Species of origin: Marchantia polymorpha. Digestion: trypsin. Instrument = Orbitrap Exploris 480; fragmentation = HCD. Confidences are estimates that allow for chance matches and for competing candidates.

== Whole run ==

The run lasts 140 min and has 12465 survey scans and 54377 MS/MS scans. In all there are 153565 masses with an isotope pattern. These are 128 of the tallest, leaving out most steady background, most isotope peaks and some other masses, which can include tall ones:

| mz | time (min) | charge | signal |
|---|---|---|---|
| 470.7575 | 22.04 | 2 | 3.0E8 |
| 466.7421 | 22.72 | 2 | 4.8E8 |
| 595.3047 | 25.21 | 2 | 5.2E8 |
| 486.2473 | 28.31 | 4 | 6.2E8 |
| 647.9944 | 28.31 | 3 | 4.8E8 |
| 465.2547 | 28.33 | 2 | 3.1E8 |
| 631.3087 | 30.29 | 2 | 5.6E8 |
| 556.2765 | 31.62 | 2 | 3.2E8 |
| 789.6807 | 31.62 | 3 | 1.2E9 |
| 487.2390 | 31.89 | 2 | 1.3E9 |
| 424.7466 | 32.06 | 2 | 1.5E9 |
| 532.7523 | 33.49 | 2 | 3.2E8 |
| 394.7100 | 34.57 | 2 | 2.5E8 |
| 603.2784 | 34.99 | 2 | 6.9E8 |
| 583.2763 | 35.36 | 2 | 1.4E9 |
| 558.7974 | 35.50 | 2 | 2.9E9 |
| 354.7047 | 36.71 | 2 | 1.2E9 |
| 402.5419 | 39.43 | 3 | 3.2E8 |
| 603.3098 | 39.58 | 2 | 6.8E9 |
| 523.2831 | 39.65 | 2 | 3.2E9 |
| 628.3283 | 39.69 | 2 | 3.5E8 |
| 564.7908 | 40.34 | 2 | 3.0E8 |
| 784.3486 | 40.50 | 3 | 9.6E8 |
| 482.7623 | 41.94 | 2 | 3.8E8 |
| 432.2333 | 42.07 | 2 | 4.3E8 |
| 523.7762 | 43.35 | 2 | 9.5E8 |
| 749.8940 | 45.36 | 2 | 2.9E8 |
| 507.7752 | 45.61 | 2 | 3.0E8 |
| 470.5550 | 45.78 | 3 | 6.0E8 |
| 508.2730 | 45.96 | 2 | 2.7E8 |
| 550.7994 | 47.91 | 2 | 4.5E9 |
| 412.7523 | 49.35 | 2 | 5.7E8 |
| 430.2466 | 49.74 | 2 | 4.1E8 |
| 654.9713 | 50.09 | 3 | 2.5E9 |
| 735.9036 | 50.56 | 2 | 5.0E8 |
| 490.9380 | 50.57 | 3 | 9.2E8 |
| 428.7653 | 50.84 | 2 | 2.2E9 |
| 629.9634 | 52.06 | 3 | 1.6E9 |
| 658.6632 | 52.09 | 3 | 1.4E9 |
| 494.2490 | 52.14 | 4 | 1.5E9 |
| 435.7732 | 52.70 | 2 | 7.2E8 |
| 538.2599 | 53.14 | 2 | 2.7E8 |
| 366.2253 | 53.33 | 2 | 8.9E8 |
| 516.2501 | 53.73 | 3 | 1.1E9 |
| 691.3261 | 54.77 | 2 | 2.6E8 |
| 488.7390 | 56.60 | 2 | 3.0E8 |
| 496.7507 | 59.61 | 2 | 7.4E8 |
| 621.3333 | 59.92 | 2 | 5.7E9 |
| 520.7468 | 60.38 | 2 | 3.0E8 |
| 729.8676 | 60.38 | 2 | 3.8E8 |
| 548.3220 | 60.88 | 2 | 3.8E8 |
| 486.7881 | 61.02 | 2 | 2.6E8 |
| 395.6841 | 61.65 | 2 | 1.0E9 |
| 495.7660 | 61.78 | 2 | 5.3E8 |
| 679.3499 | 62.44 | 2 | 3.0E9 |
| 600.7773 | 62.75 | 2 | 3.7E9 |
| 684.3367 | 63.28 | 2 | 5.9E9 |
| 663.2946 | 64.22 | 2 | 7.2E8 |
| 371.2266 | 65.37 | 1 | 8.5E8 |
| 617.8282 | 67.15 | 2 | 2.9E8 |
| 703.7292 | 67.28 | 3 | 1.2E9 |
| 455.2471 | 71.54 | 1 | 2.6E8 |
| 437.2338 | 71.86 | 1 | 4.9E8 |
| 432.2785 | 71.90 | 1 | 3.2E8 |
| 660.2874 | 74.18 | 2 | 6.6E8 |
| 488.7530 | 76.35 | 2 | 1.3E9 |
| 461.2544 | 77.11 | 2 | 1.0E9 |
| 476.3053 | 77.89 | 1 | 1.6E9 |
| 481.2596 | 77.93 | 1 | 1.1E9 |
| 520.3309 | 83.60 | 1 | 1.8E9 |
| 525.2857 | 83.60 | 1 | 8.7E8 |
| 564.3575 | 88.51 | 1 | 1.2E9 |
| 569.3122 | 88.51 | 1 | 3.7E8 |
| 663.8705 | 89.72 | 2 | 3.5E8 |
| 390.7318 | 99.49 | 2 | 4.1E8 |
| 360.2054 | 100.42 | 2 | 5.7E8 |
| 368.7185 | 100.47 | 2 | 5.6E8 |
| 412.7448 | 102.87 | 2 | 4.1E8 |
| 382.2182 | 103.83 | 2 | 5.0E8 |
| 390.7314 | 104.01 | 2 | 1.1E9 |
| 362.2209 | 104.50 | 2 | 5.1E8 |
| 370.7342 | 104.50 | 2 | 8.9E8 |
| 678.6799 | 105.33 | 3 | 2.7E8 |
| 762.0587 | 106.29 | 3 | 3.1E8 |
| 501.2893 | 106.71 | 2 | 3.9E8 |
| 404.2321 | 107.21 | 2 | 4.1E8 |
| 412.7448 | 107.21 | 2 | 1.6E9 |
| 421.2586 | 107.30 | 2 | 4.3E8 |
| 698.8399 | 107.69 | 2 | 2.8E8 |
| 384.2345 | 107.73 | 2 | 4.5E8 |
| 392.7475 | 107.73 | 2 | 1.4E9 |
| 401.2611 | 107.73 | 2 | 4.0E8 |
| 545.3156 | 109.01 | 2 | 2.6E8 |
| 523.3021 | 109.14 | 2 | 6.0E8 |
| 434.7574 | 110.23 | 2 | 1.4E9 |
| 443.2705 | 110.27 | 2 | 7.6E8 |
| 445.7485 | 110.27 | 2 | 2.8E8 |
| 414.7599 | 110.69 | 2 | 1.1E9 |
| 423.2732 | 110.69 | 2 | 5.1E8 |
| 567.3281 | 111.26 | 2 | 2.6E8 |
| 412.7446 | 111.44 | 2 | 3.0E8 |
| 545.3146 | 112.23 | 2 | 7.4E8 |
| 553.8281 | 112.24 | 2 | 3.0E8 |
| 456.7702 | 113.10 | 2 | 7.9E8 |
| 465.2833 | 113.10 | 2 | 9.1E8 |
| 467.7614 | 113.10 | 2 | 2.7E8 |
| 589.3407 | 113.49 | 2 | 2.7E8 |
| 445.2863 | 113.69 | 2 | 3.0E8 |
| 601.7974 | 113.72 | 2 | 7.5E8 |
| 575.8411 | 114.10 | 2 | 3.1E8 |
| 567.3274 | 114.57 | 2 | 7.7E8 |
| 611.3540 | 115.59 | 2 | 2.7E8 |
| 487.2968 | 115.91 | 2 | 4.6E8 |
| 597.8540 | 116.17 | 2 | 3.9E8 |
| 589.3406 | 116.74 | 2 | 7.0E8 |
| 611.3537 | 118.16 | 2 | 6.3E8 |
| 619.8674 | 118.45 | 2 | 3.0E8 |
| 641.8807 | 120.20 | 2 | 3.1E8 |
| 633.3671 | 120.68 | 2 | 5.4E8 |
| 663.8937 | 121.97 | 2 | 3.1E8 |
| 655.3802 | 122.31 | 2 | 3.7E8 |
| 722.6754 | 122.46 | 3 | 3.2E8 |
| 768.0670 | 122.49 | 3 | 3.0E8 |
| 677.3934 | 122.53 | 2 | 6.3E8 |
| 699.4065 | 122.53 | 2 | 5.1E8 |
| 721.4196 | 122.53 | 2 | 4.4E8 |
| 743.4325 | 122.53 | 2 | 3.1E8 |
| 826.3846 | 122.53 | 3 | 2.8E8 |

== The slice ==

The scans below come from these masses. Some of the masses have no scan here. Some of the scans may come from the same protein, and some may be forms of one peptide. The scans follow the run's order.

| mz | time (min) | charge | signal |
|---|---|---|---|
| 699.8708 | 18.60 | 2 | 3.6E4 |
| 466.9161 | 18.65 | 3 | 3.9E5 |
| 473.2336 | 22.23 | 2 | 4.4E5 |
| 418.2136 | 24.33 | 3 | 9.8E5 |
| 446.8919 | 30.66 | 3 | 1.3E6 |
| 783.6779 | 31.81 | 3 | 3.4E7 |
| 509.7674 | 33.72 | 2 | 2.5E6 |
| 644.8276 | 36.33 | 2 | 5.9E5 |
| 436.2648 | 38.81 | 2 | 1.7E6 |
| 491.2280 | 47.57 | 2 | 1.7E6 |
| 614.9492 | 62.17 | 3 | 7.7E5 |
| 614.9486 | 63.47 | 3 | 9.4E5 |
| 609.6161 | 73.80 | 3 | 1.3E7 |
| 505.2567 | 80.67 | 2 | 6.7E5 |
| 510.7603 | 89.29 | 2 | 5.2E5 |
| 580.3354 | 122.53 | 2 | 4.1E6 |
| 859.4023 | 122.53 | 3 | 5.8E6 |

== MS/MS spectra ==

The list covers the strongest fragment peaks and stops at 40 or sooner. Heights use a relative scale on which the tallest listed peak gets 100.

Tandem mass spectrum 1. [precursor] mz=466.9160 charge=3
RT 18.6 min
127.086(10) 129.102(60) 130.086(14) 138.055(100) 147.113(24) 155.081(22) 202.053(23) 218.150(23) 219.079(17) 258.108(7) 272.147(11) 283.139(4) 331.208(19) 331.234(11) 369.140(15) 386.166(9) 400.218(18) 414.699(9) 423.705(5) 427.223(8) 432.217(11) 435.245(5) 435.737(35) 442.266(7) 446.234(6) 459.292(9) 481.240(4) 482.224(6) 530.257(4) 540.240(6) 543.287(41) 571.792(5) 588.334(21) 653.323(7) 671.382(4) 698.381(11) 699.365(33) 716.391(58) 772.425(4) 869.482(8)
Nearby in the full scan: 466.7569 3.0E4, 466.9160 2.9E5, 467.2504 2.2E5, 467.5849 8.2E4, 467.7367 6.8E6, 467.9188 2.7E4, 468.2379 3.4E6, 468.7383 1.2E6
Best candidate: KQGDTPTKPDVGR (99%)
From: non-specific serine/threonine protein kinase (AXG93_2587s1380, A0A176WSA1)
Annotation:
mz,ion
331.208,y3 +VGR
446.234,y4 +D
543.287,y5 +P
272.147,y5^2
671.382,y6 +K
772.425,y7 +T
869.482,y8 +P
435.245,y8^2
571.792,y11^2 +GDT
530.257,b5
Probable second peptide in the scan: AM[+15.9949]QEQLAK (2+), giving y1 147.113, y2 218.150, b2 219.079, y3 331.234, y4 459.292, y5 588.334, y6 716.391

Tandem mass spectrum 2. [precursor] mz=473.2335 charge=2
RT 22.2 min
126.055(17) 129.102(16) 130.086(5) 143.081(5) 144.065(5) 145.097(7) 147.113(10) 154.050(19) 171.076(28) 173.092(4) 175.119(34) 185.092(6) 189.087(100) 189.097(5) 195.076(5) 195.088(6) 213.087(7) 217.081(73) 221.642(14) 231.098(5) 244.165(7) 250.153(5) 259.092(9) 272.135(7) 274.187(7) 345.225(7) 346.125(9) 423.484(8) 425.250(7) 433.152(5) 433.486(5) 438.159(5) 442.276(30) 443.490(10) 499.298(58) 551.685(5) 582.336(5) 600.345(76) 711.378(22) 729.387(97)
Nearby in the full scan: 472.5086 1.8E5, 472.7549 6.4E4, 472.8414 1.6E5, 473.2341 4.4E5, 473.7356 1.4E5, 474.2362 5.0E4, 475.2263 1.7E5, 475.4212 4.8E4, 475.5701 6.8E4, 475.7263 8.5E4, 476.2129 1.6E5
Best candidate: SEETGPAVR (99%)
From: non-specific serine/threonine protein kinase (AXG93_1762s1190, A0A176W9D5)
Annotation:
mz,ion
175.119,y1 +R
274.187,y2 +V
345.225,y3 +A
442.276,y4 +P
221.642,y4^2
499.298,y5 +G
250.153,y5^2
600.345,y6 +T
729.387,y7 +E
217.081,b2 +SE
346.125,b3 +E
425.250,y4-NH3
582.336,y6-H2O
711.378,y7-H2O
189.087,a2
213.087,int(ET-H2O)
231.098,int(ET)
259.092,int(EE)

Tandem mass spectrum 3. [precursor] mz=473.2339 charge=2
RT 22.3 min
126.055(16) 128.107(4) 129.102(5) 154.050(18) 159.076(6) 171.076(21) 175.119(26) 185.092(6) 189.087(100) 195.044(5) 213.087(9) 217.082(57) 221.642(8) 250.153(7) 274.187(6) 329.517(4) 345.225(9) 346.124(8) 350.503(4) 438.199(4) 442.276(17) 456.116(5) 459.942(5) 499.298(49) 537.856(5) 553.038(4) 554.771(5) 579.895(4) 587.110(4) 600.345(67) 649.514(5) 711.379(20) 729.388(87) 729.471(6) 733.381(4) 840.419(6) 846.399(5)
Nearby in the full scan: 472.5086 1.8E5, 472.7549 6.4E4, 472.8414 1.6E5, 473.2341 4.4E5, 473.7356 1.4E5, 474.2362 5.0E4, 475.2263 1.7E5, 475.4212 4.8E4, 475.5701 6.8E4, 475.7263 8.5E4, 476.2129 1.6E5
Same precursor as scan 2 and at about the same time. The peaks in common include that scan's y2, y3, y4, y4^2, y5, y5^2, y6 and y7.
Best candidate: SEETGPAVR (99%)
From: non-specific serine/threonine protein kinase (AXG93_1762s1190, A0A176W9D5)
Annotation:
mz,ion
175.119,y1 +R
274.187,y2 +V
345.225,y3 +A
442.276,y4 +P
221.642,y4^2
499.298,y5 +G
250.153,y5^2
600.345,y6 +T
729.388,y7 +E
217.082,b2 +SE
346.124,b3 +E
711.379,y7-H2O
840.419,y8-H2O
189.087,a2
159.076,int(TG)

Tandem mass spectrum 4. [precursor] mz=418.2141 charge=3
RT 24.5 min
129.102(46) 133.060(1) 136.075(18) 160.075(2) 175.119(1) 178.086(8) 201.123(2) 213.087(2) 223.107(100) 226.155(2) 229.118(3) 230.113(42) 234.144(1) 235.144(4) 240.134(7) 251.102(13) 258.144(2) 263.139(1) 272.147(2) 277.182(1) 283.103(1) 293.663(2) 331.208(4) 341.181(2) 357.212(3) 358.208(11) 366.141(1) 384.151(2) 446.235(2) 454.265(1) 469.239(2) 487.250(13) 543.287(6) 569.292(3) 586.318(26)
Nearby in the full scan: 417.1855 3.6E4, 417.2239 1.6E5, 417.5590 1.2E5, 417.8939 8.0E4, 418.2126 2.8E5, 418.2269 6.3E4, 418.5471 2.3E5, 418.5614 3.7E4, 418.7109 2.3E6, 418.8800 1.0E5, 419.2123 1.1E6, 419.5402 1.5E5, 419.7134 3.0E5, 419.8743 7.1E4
Best candidate: QGDT[-18.0106]PTKPDVGR (20%) or QGD[-18.0106]TPTKPDVGR (15%)
From: non-specific serine/threonine protein kinase (AXG93_2587s1380, A0A176WSA1), if the peptide is right
Annotation, assuming the first:
mz,ion
175.119,y1 +R
331.208,y3 +VG
446.235,y4 +D
543.287,y5 +P
272.147,y5^2
384.151,b4
263.139,y5-H2O^2
283.103,b3-H2O
366.141,b4-H2O

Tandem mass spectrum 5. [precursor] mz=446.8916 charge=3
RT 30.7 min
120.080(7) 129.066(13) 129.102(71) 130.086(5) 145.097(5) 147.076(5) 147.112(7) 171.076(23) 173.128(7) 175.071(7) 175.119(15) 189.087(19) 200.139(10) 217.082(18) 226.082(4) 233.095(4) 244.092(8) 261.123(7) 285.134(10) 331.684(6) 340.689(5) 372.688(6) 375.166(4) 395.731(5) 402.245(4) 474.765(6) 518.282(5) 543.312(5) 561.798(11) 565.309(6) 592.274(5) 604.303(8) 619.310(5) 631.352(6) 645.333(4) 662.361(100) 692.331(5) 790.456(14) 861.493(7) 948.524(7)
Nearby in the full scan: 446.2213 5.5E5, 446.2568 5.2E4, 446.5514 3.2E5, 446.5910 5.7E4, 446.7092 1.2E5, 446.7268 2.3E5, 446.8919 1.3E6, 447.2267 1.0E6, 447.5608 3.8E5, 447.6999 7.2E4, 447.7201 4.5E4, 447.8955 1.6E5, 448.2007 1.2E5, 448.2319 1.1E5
Best candidate: TDSSSAKPYNLR (99%)
From: non-specific serine/threonine protein kinase (AXG93_2587s1380, A0A176WSA1)
Annotation:
mz,ion
175.119,y1 +R
402.245,y3 +NL
565.309,y4 +Y
662.361,y5 +P
331.684,y5^2
790.456,y6 +K
395.731,y6^2
861.493,y7 +A
948.524,y8 +S
474.765,y8^2
518.282,y9^2 +S
561.798,y10^2 +S
619.310,y11^2 +D
217.082,b2 +TD
645.333,y5-NH3
189.087,a2
147.076,int(SS-CO)
175.071,int(SS)
200.139,int(AK)
261.123,int(PY)
375.166,int(PYN)

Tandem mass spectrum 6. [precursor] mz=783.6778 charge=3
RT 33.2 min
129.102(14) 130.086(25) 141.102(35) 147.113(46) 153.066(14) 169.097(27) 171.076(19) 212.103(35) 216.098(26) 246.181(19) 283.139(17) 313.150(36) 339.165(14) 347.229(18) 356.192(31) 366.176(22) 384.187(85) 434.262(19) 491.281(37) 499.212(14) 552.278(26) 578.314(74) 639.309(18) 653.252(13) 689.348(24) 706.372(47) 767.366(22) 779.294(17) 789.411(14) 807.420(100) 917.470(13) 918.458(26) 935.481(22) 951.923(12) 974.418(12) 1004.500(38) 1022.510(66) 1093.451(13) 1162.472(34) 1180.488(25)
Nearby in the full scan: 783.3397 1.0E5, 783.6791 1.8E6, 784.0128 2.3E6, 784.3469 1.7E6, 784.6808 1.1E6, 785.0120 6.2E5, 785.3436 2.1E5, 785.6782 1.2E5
Best candidate: no peptide assigned

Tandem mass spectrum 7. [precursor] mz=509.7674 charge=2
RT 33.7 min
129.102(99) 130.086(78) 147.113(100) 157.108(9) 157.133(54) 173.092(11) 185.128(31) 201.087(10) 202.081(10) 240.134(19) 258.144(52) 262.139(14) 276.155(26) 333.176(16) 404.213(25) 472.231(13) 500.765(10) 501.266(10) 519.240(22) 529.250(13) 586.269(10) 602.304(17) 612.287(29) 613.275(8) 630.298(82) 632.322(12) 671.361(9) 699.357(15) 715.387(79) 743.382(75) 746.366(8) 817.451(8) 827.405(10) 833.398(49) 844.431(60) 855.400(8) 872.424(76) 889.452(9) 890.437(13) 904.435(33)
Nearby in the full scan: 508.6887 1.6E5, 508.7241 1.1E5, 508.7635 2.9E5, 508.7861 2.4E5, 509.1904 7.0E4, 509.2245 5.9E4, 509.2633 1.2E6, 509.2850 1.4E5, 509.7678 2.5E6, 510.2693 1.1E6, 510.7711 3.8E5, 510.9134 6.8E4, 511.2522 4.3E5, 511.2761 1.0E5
Best candidate: RWEGTLEK (99%)
From: non-specific serine/threonine protein kinase (AXG93_1762s1190, A0A176W9D5)
Annotation:
mz,ion
147.113,y1 +K
276.155,y2 +E
472.231,b3 +RWE
529.250,b4 +G
630.298,b5 +T
743.382,b6 +L
872.424,b7 +E
129.102,y1-H2O
130.086,y1-NH3
258.144,y2-H2O
612.287,b5-H2O
613.275,b5-NH3
855.400,b7-NH3
602.304,a5
715.387,a6
844.431,a7
500.765,precursor-H2O^2
501.266,precursor-H2O^2+i
Probable second peptide in the scan: IASNLDAADK (2+), giving b2 185.128, y2 262.139, y3 333.176, y4 404.213, y5 519.240, y6 632.322, y7 746.366, y8 833.398, y9 904.435

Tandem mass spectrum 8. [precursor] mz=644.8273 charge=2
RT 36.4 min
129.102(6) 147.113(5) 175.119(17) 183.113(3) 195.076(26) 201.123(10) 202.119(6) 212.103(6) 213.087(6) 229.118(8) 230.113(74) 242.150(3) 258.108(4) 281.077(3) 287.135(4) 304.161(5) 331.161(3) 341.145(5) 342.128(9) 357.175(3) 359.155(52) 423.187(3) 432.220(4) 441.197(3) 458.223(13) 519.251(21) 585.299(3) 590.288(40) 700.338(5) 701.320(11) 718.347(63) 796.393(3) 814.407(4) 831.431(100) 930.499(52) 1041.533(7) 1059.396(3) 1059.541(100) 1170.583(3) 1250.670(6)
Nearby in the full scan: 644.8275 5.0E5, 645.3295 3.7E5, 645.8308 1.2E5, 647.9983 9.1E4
Best candidate: TQEVLQASQER (99%)
From: TOG domain-containing protein (Mp_4g01070, A0AAF6B522)
Annotation:
mz,ion
175.119,y1 +R
304.161,y2 +E
432.220,y3 +Q
519.251,y4 +S
590.288,y5 +A
718.347,y6 +Q
831.431,y7 +L
930.499,y8 +V
1059.541,y9 +E
230.113,b2 +TQ
359.155,b3 +E
458.223,b4 +V
287.135,y2-NH3
700.338,y6-H2O
701.320,y6-NH3
814.407,y7-NH3
1041.533,y9-H2O
1170.583,y10-NH3
585.299,y10-H2O^2
212.103,b2-H2O
213.087,b2-NH3
341.145,b3-H2O
342.128,b3-NH3
441.197,b4-NH3
202.119,a2
331.161,a3
201.123,int(EV-CO)
229.118,int(EV)
242.150,int(LQ)
258.108,int(QE)
357.175,int(QEV)

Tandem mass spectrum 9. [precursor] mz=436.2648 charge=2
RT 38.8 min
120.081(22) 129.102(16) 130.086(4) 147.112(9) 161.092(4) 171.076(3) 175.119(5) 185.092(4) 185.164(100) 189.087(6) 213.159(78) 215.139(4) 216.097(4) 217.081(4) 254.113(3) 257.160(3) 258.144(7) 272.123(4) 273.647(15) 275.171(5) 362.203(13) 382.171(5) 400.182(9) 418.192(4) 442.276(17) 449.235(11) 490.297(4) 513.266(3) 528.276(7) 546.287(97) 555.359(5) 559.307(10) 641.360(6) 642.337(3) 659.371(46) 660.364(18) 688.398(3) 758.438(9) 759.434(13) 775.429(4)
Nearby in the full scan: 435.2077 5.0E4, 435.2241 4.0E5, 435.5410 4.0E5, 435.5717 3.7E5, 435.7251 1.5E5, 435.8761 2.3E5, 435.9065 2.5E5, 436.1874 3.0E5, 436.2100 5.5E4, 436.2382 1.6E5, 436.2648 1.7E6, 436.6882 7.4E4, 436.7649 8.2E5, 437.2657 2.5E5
Best candidate: IVIPSSQK (99%)
From: Pectinesterase (AXG93_1154s1860, A0A176WRJ2)
Annotation:
mz,ion
147.112,y1 +K
275.171,y2 +Q
362.203,y3 +S
449.235,y4 +S
546.287,y5 +P
273.647,y5^2
659.371,y6 +I
758.438,y7 +V
213.159,b2 +IV
129.102,y1-H2O
130.086,y1-NH3
257.160,y2-H2O
258.144,y2-NH3
528.276,y5-H2O
641.360,y6-H2O
185.164,a2
185.092,int(PS)
216.097,int(SQ)
254.113,int(PSS-H2O)
272.123,int(PSS)
400.182,int(PSSQ)

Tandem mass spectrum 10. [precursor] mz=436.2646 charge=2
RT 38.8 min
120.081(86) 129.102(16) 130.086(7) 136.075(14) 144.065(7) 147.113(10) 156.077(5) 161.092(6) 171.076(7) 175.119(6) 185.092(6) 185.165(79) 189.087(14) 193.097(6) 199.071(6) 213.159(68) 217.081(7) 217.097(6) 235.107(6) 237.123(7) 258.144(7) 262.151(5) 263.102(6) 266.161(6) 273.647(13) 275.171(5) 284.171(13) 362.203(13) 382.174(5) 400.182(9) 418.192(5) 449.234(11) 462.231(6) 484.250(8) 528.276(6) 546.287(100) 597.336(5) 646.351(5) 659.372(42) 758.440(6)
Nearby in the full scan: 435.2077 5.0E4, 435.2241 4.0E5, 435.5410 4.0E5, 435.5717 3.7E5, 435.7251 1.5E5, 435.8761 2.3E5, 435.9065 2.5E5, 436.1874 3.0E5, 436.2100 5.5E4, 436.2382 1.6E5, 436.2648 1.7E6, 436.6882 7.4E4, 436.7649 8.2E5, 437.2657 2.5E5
The same precursor as scan 9 and at about the same time. Recurring here: that scan's y1, y2, y3, y4, y5, y5^2, y6 and y7.
Best candidate: IVIPSSQK (99%)
From: Pectinesterase (AXG93_1154s1860, A0A176WRJ2)
Annotation:
mz,ion
147.113,y1 +K
275.171,y2 +Q
362.203,y3 +S
449.234,y4 +S
546.287,y5 +P
273.647,y5^2
659.372,y6 +I
758.440,y7 +V
213.159,b2 +IV
129.102,y1-H2O
130.086,y1-NH3
258.144,y2-NH3
528.276,y5-H2O
185.165,a2
185.092,int(PS)
400.182,int(PSSQ)

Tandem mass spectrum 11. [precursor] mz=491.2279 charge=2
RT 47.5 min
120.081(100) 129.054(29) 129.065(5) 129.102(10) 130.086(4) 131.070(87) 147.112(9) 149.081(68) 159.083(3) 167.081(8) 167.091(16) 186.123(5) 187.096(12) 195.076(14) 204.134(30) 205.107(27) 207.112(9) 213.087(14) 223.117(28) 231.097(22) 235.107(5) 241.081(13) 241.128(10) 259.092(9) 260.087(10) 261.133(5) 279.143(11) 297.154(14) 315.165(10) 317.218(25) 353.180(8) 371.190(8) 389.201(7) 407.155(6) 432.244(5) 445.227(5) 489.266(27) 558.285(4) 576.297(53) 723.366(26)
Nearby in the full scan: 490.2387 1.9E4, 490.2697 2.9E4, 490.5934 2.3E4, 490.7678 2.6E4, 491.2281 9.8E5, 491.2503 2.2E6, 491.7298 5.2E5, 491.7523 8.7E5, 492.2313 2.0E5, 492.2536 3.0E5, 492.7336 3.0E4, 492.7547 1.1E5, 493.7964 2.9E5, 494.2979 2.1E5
Best candidate: EEFSGDLGK (99%)
From: non-specific serine/threonine protein kinase (AXG93_1762s1190, A0A176W9D5)
Annotation:
mz,ion
147.112,y1 +K
204.134,y2 +G
317.218,y3 +L
432.244,y4 +D
489.266,y5 +G
576.297,y6 +S
723.366,y7 +F
259.092,b2 +EE
129.102,y1-H2O
130.086,y1-NH3
186.123,y2-H2O
558.285,y6-H2O
353.180,y7-H2O^2
241.081,b2-H2O
231.097,a2
207.112,int(FS-CO)
235.107,int(FS)
260.087,int(SGD)
407.155,int(FSGD)
120.081,immonium F

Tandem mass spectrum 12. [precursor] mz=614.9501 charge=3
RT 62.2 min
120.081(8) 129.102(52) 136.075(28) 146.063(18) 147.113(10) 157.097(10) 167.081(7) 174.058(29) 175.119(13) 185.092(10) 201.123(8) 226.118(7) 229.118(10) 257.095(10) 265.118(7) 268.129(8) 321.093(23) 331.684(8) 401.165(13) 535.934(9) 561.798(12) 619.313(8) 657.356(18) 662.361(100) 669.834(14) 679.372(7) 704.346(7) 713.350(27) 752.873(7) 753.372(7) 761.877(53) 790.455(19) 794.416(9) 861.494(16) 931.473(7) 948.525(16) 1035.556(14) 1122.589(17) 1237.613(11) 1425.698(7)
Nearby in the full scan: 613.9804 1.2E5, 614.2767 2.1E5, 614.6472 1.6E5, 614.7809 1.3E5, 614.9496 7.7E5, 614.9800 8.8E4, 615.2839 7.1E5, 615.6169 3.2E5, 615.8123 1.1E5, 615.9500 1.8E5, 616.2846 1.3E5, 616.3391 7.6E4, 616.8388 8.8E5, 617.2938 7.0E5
Relative to scan 5, this peptide measures about 504.18 Da heavier. Shared peaks include that scan's y1, y5, y5^2, y6, y7, y8, y10^2 and y11^2.
Best candidate: [+42.0106]-MM[+15.9949]PSTDSSSAKPYNLR (85%) or [+42.0106]-M[+15.9949]MPSTDSSSAKPYNLR (10%)
From: non-specific serine/threonine protein kinase (AXG93_2587s1380, A0A176WSA1)
Annotation, assuming the first:
mz,ion
175.119,y1 +R
662.361,y5
331.684,y5^2
790.455,y6 +K
861.494,y7 +A
948.525,y8 +S
1035.556,y9 +S
1122.589,y10 +S
561.798,y10^2
1237.613,y11 +D
619.313,y11^2
669.834,y12^2 +T
1425.698,y13 +S
713.350,y13^2
761.877,y14^2 +P
174.058,b1 +[+42.0106]-M
321.093,b2 +M[+15.9949]
704.346,y13-H2O^2
752.873,y14-H2O^2
257.095,b2-CH4SO
146.063,a1
157.097,int(PS-CO)
167.081,int(PS-H2O)
185.092,int(PS)
401.165,int(PSTD)
136.075,immonium Y
753.372,y14-H2O^2+i

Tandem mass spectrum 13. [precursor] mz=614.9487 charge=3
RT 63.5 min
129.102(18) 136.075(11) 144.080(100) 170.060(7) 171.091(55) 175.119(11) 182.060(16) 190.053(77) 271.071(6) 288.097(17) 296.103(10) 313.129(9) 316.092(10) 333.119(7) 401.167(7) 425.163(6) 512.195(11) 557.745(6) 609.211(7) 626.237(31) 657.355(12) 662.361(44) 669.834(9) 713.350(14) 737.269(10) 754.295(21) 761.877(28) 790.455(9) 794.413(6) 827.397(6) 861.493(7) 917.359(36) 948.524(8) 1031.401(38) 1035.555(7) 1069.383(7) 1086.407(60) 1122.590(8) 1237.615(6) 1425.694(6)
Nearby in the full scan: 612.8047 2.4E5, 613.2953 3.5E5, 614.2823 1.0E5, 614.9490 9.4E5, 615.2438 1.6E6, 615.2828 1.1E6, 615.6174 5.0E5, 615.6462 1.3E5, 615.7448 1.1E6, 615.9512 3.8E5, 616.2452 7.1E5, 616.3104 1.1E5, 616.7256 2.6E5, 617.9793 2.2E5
The same precursor as scan 12. A modification may sit on another residue here, which would move the fragments between the two sites. Recurring here: scan 12's y8, y9, y10, y11, y12^2, y13, y13^2 and y14^2.
Best candidate: [+42.0106]-M[+15.9949]MPSTDSSSAKPYNLR (98%)
From: non-specific serine/threonine protein kinase (AXG93_2587s1380, A0A176WSA1)
Annotation:
mz,ion
175.119,y1 +R
662.361,y5
790.455,y6 +K
861.493,y7 +A
948.524,y8 +S
1035.555,y9 +S
1122.590,y10 +S
1237.615,y11 +D
669.834,y12^2 +T
1425.694,y13 +S
713.350,y13^2
761.877,y14^2 +P
827.397,y15^2 +M
190.053,b1 +[+42.0106]-M[+15.9949]
401.167,int(PSTD)
136.075,immonium Y

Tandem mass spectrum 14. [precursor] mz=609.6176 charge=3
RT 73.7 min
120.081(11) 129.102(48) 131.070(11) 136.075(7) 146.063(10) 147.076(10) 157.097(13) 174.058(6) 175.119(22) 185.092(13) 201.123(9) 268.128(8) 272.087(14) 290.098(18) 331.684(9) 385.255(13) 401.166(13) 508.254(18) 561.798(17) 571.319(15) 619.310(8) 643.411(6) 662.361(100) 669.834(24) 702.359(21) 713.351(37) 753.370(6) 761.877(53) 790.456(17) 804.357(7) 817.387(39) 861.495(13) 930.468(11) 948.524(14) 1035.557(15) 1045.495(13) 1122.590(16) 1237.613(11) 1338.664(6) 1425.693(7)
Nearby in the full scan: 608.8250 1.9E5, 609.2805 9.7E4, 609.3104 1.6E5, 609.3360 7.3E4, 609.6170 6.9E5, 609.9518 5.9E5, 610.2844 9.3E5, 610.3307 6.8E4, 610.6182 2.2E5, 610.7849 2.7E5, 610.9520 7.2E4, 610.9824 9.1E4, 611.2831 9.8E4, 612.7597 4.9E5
Against scan 13, the neutral mass is about 15.99 Da lighter. Shared peaks include scan 13's y8, y9, y10, y11, y12^2, y13, y13^2 and y14^2. Shifted by that mass: that scan's b1 to 174.058.
Best candidate: [+42.0106]-MMPSTDSSSAKPYNLR (99%)
From: non-specific serine/threonine protein kinase (AXG93_2587s1380, A0A176WSA1)
Annotation:
mz,ion
175.119,y1 +R
662.361,y5
331.684,y5^2
790.456,y6 +K
861.495,y7 +A
948.524,y8 +S
1035.557,y9 +S
1122.590,y10 +S
561.798,y10^2
1237.613,y11 +D
619.310,y11^2
1338.664,y12 +T
669.834,y12^2
1425.693,y13 +S
713.351,y13^2
761.877,y14^2 +P
508.254,y14^3
174.058,b1 +[+42.0106]-M
753.370,y14-NH3^2
146.063,a1
157.097,int(PS-CO)
185.092,int(PS)
272.087,int(DSS-H2O)
290.098,int(DSS)
401.166,int(PSTD)
136.075,immonium Y

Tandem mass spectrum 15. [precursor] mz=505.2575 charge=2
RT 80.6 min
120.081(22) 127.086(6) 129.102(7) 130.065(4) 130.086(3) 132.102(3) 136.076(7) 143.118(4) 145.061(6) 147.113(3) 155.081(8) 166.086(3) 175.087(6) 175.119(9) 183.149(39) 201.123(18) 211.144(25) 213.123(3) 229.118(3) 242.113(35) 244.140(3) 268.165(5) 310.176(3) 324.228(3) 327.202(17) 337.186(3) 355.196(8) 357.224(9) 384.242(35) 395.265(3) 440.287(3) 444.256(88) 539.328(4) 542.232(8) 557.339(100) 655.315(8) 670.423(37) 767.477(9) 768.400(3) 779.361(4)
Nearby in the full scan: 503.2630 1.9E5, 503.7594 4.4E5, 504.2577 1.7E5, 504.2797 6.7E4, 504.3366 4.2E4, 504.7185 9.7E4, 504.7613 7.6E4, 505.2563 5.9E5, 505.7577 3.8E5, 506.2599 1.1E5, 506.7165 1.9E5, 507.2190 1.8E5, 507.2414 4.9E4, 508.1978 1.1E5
Best candidate: SGPLLSLS[+79.9663]R (95%)
From: non-specific serine/threonine protein kinase (AXG93_1762s1190, A0A176W9D5)
Annotation:
mz,ion
175.119,y1 +R
542.232,y4 +SLS[+79.9663]
655.315,y5 +L
768.400,y6 +L
145.061,b2 +SG
242.113,b3 +P
355.196,b4 +L
244.140,y2-H3PO4
357.224,y3-H3PO4
444.256,y4-H3PO4
557.339,y5-H3PO4
670.423,y6-H3PO4
767.477,y7-H3PO4
384.242,y7-H3PO4^2
337.186,b4-H2O
327.202,a4
127.086,int(GP-CO)
155.081,int(GP)
183.149,int(PL-CO)
201.123,int(LS)
211.144,int(PL)
268.165,int(GPL)
324.228,int(PLL)

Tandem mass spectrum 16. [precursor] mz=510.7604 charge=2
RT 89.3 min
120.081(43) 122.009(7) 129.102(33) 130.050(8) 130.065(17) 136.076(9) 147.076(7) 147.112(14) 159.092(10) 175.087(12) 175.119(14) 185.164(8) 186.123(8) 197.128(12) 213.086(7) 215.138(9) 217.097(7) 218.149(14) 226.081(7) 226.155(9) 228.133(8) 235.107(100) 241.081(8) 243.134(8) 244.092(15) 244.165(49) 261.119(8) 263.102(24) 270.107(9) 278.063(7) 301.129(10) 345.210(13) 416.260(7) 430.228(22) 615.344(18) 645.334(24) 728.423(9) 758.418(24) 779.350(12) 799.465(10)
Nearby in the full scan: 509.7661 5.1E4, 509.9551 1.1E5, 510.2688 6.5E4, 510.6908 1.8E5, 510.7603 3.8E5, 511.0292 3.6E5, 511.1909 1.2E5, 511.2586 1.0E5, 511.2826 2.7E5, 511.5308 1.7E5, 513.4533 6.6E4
Best candidate: DFINWTPK (90%)
From: non-specific serine/threonine protein kinase (AXG93_1762s1190, A0A176W9D5)
Annotation:
mz,ion
147.112,y1 +K
244.165,y2 +P
345.210,y3 +T
645.334,y5 +NW
758.418,y6 +I
263.102,b2 +DF
129.102,y1-H2O
226.155,y2-H2O
235.107,a2
228.133,int(IN)
301.129,int(NW)
120.081,immonium F
159.092,immonium W

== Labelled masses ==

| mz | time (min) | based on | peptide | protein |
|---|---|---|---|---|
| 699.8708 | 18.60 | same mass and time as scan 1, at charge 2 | KQGDTPTKPDVGR | non-specific serine/threonine protein kinase (A0A176WSA1) |
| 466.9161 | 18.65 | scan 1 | KQGDTPTKPDVGR | non-specific serine/threonine protein kinase (A0A176WSA1) |
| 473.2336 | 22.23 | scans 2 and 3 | SEETGPAVR | non-specific serine/threonine protein kinase (A0A176W9D5) |
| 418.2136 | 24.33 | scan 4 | QGDT[-18.0106]PTKPDVGR (only a guess) | non-specific serine/threonine protein kinase (A0A176WSA1), if the peptide is right |
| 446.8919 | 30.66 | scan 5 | TDSSSAKPYNLR | non-specific serine/threonine protein kinase (A0A176WSA1) |
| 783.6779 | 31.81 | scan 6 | unknown | - |
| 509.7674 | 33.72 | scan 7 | RWEGTLEK | non-specific serine/threonine protein kinase (A0A176W9D5) |
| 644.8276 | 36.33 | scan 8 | TQEVLQASQER | TOG domain-containing protein (A0AAF6B522) |
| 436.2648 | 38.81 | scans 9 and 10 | IVIPSSQK | Pectinesterase (A0A176WRJ2) |
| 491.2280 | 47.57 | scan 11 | EEFSGDLGK | non-specific serine/threonine protein kinase (A0A176W9D5) |
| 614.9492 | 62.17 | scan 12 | [+42.0106]-MM[+15.9949]PSTDSSSAKPYNLR (site uncertain) | non-specific serine/threonine protein kinase (A0A176WSA1) |
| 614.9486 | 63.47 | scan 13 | [+42.0106]-M[+15.9949]MPSTDSSSAKPYNLR | non-specific serine/threonine protein kinase (A0A176WSA1) |
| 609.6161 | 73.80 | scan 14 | [+42.0106]-MMPSTDSSSAKPYNLR | non-specific serine/threonine protein kinase (A0A176WSA1) |
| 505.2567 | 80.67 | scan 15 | SGPLLSLS[+79.9663]R | non-specific serine/threonine protein kinase (A0A176W9D5) |
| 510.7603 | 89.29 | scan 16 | DFINWTPK | non-specific serine/threonine protein kinase (A0A176W9D5) |
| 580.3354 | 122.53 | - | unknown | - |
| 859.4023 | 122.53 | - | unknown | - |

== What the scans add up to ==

- Scans 1, 5, 12, 13 and 14: 3 peptides of non-specific serine/threonine protein kinase (AXG93_2587s1380, A0A176WSA1). These scans cover residues 1-29 of its 1115 residues. Scan 4 may belong here too.
- Scans 2, 3, 7, 11, 15 and 16: 5 peptides of non-specific serine/threonine protein kinase (AXG93_1762s1190, A0A176W9D5). These scans cover residues 237-245, 311-318, 551-558, 680-688 and 694-702 of its 1005 residues.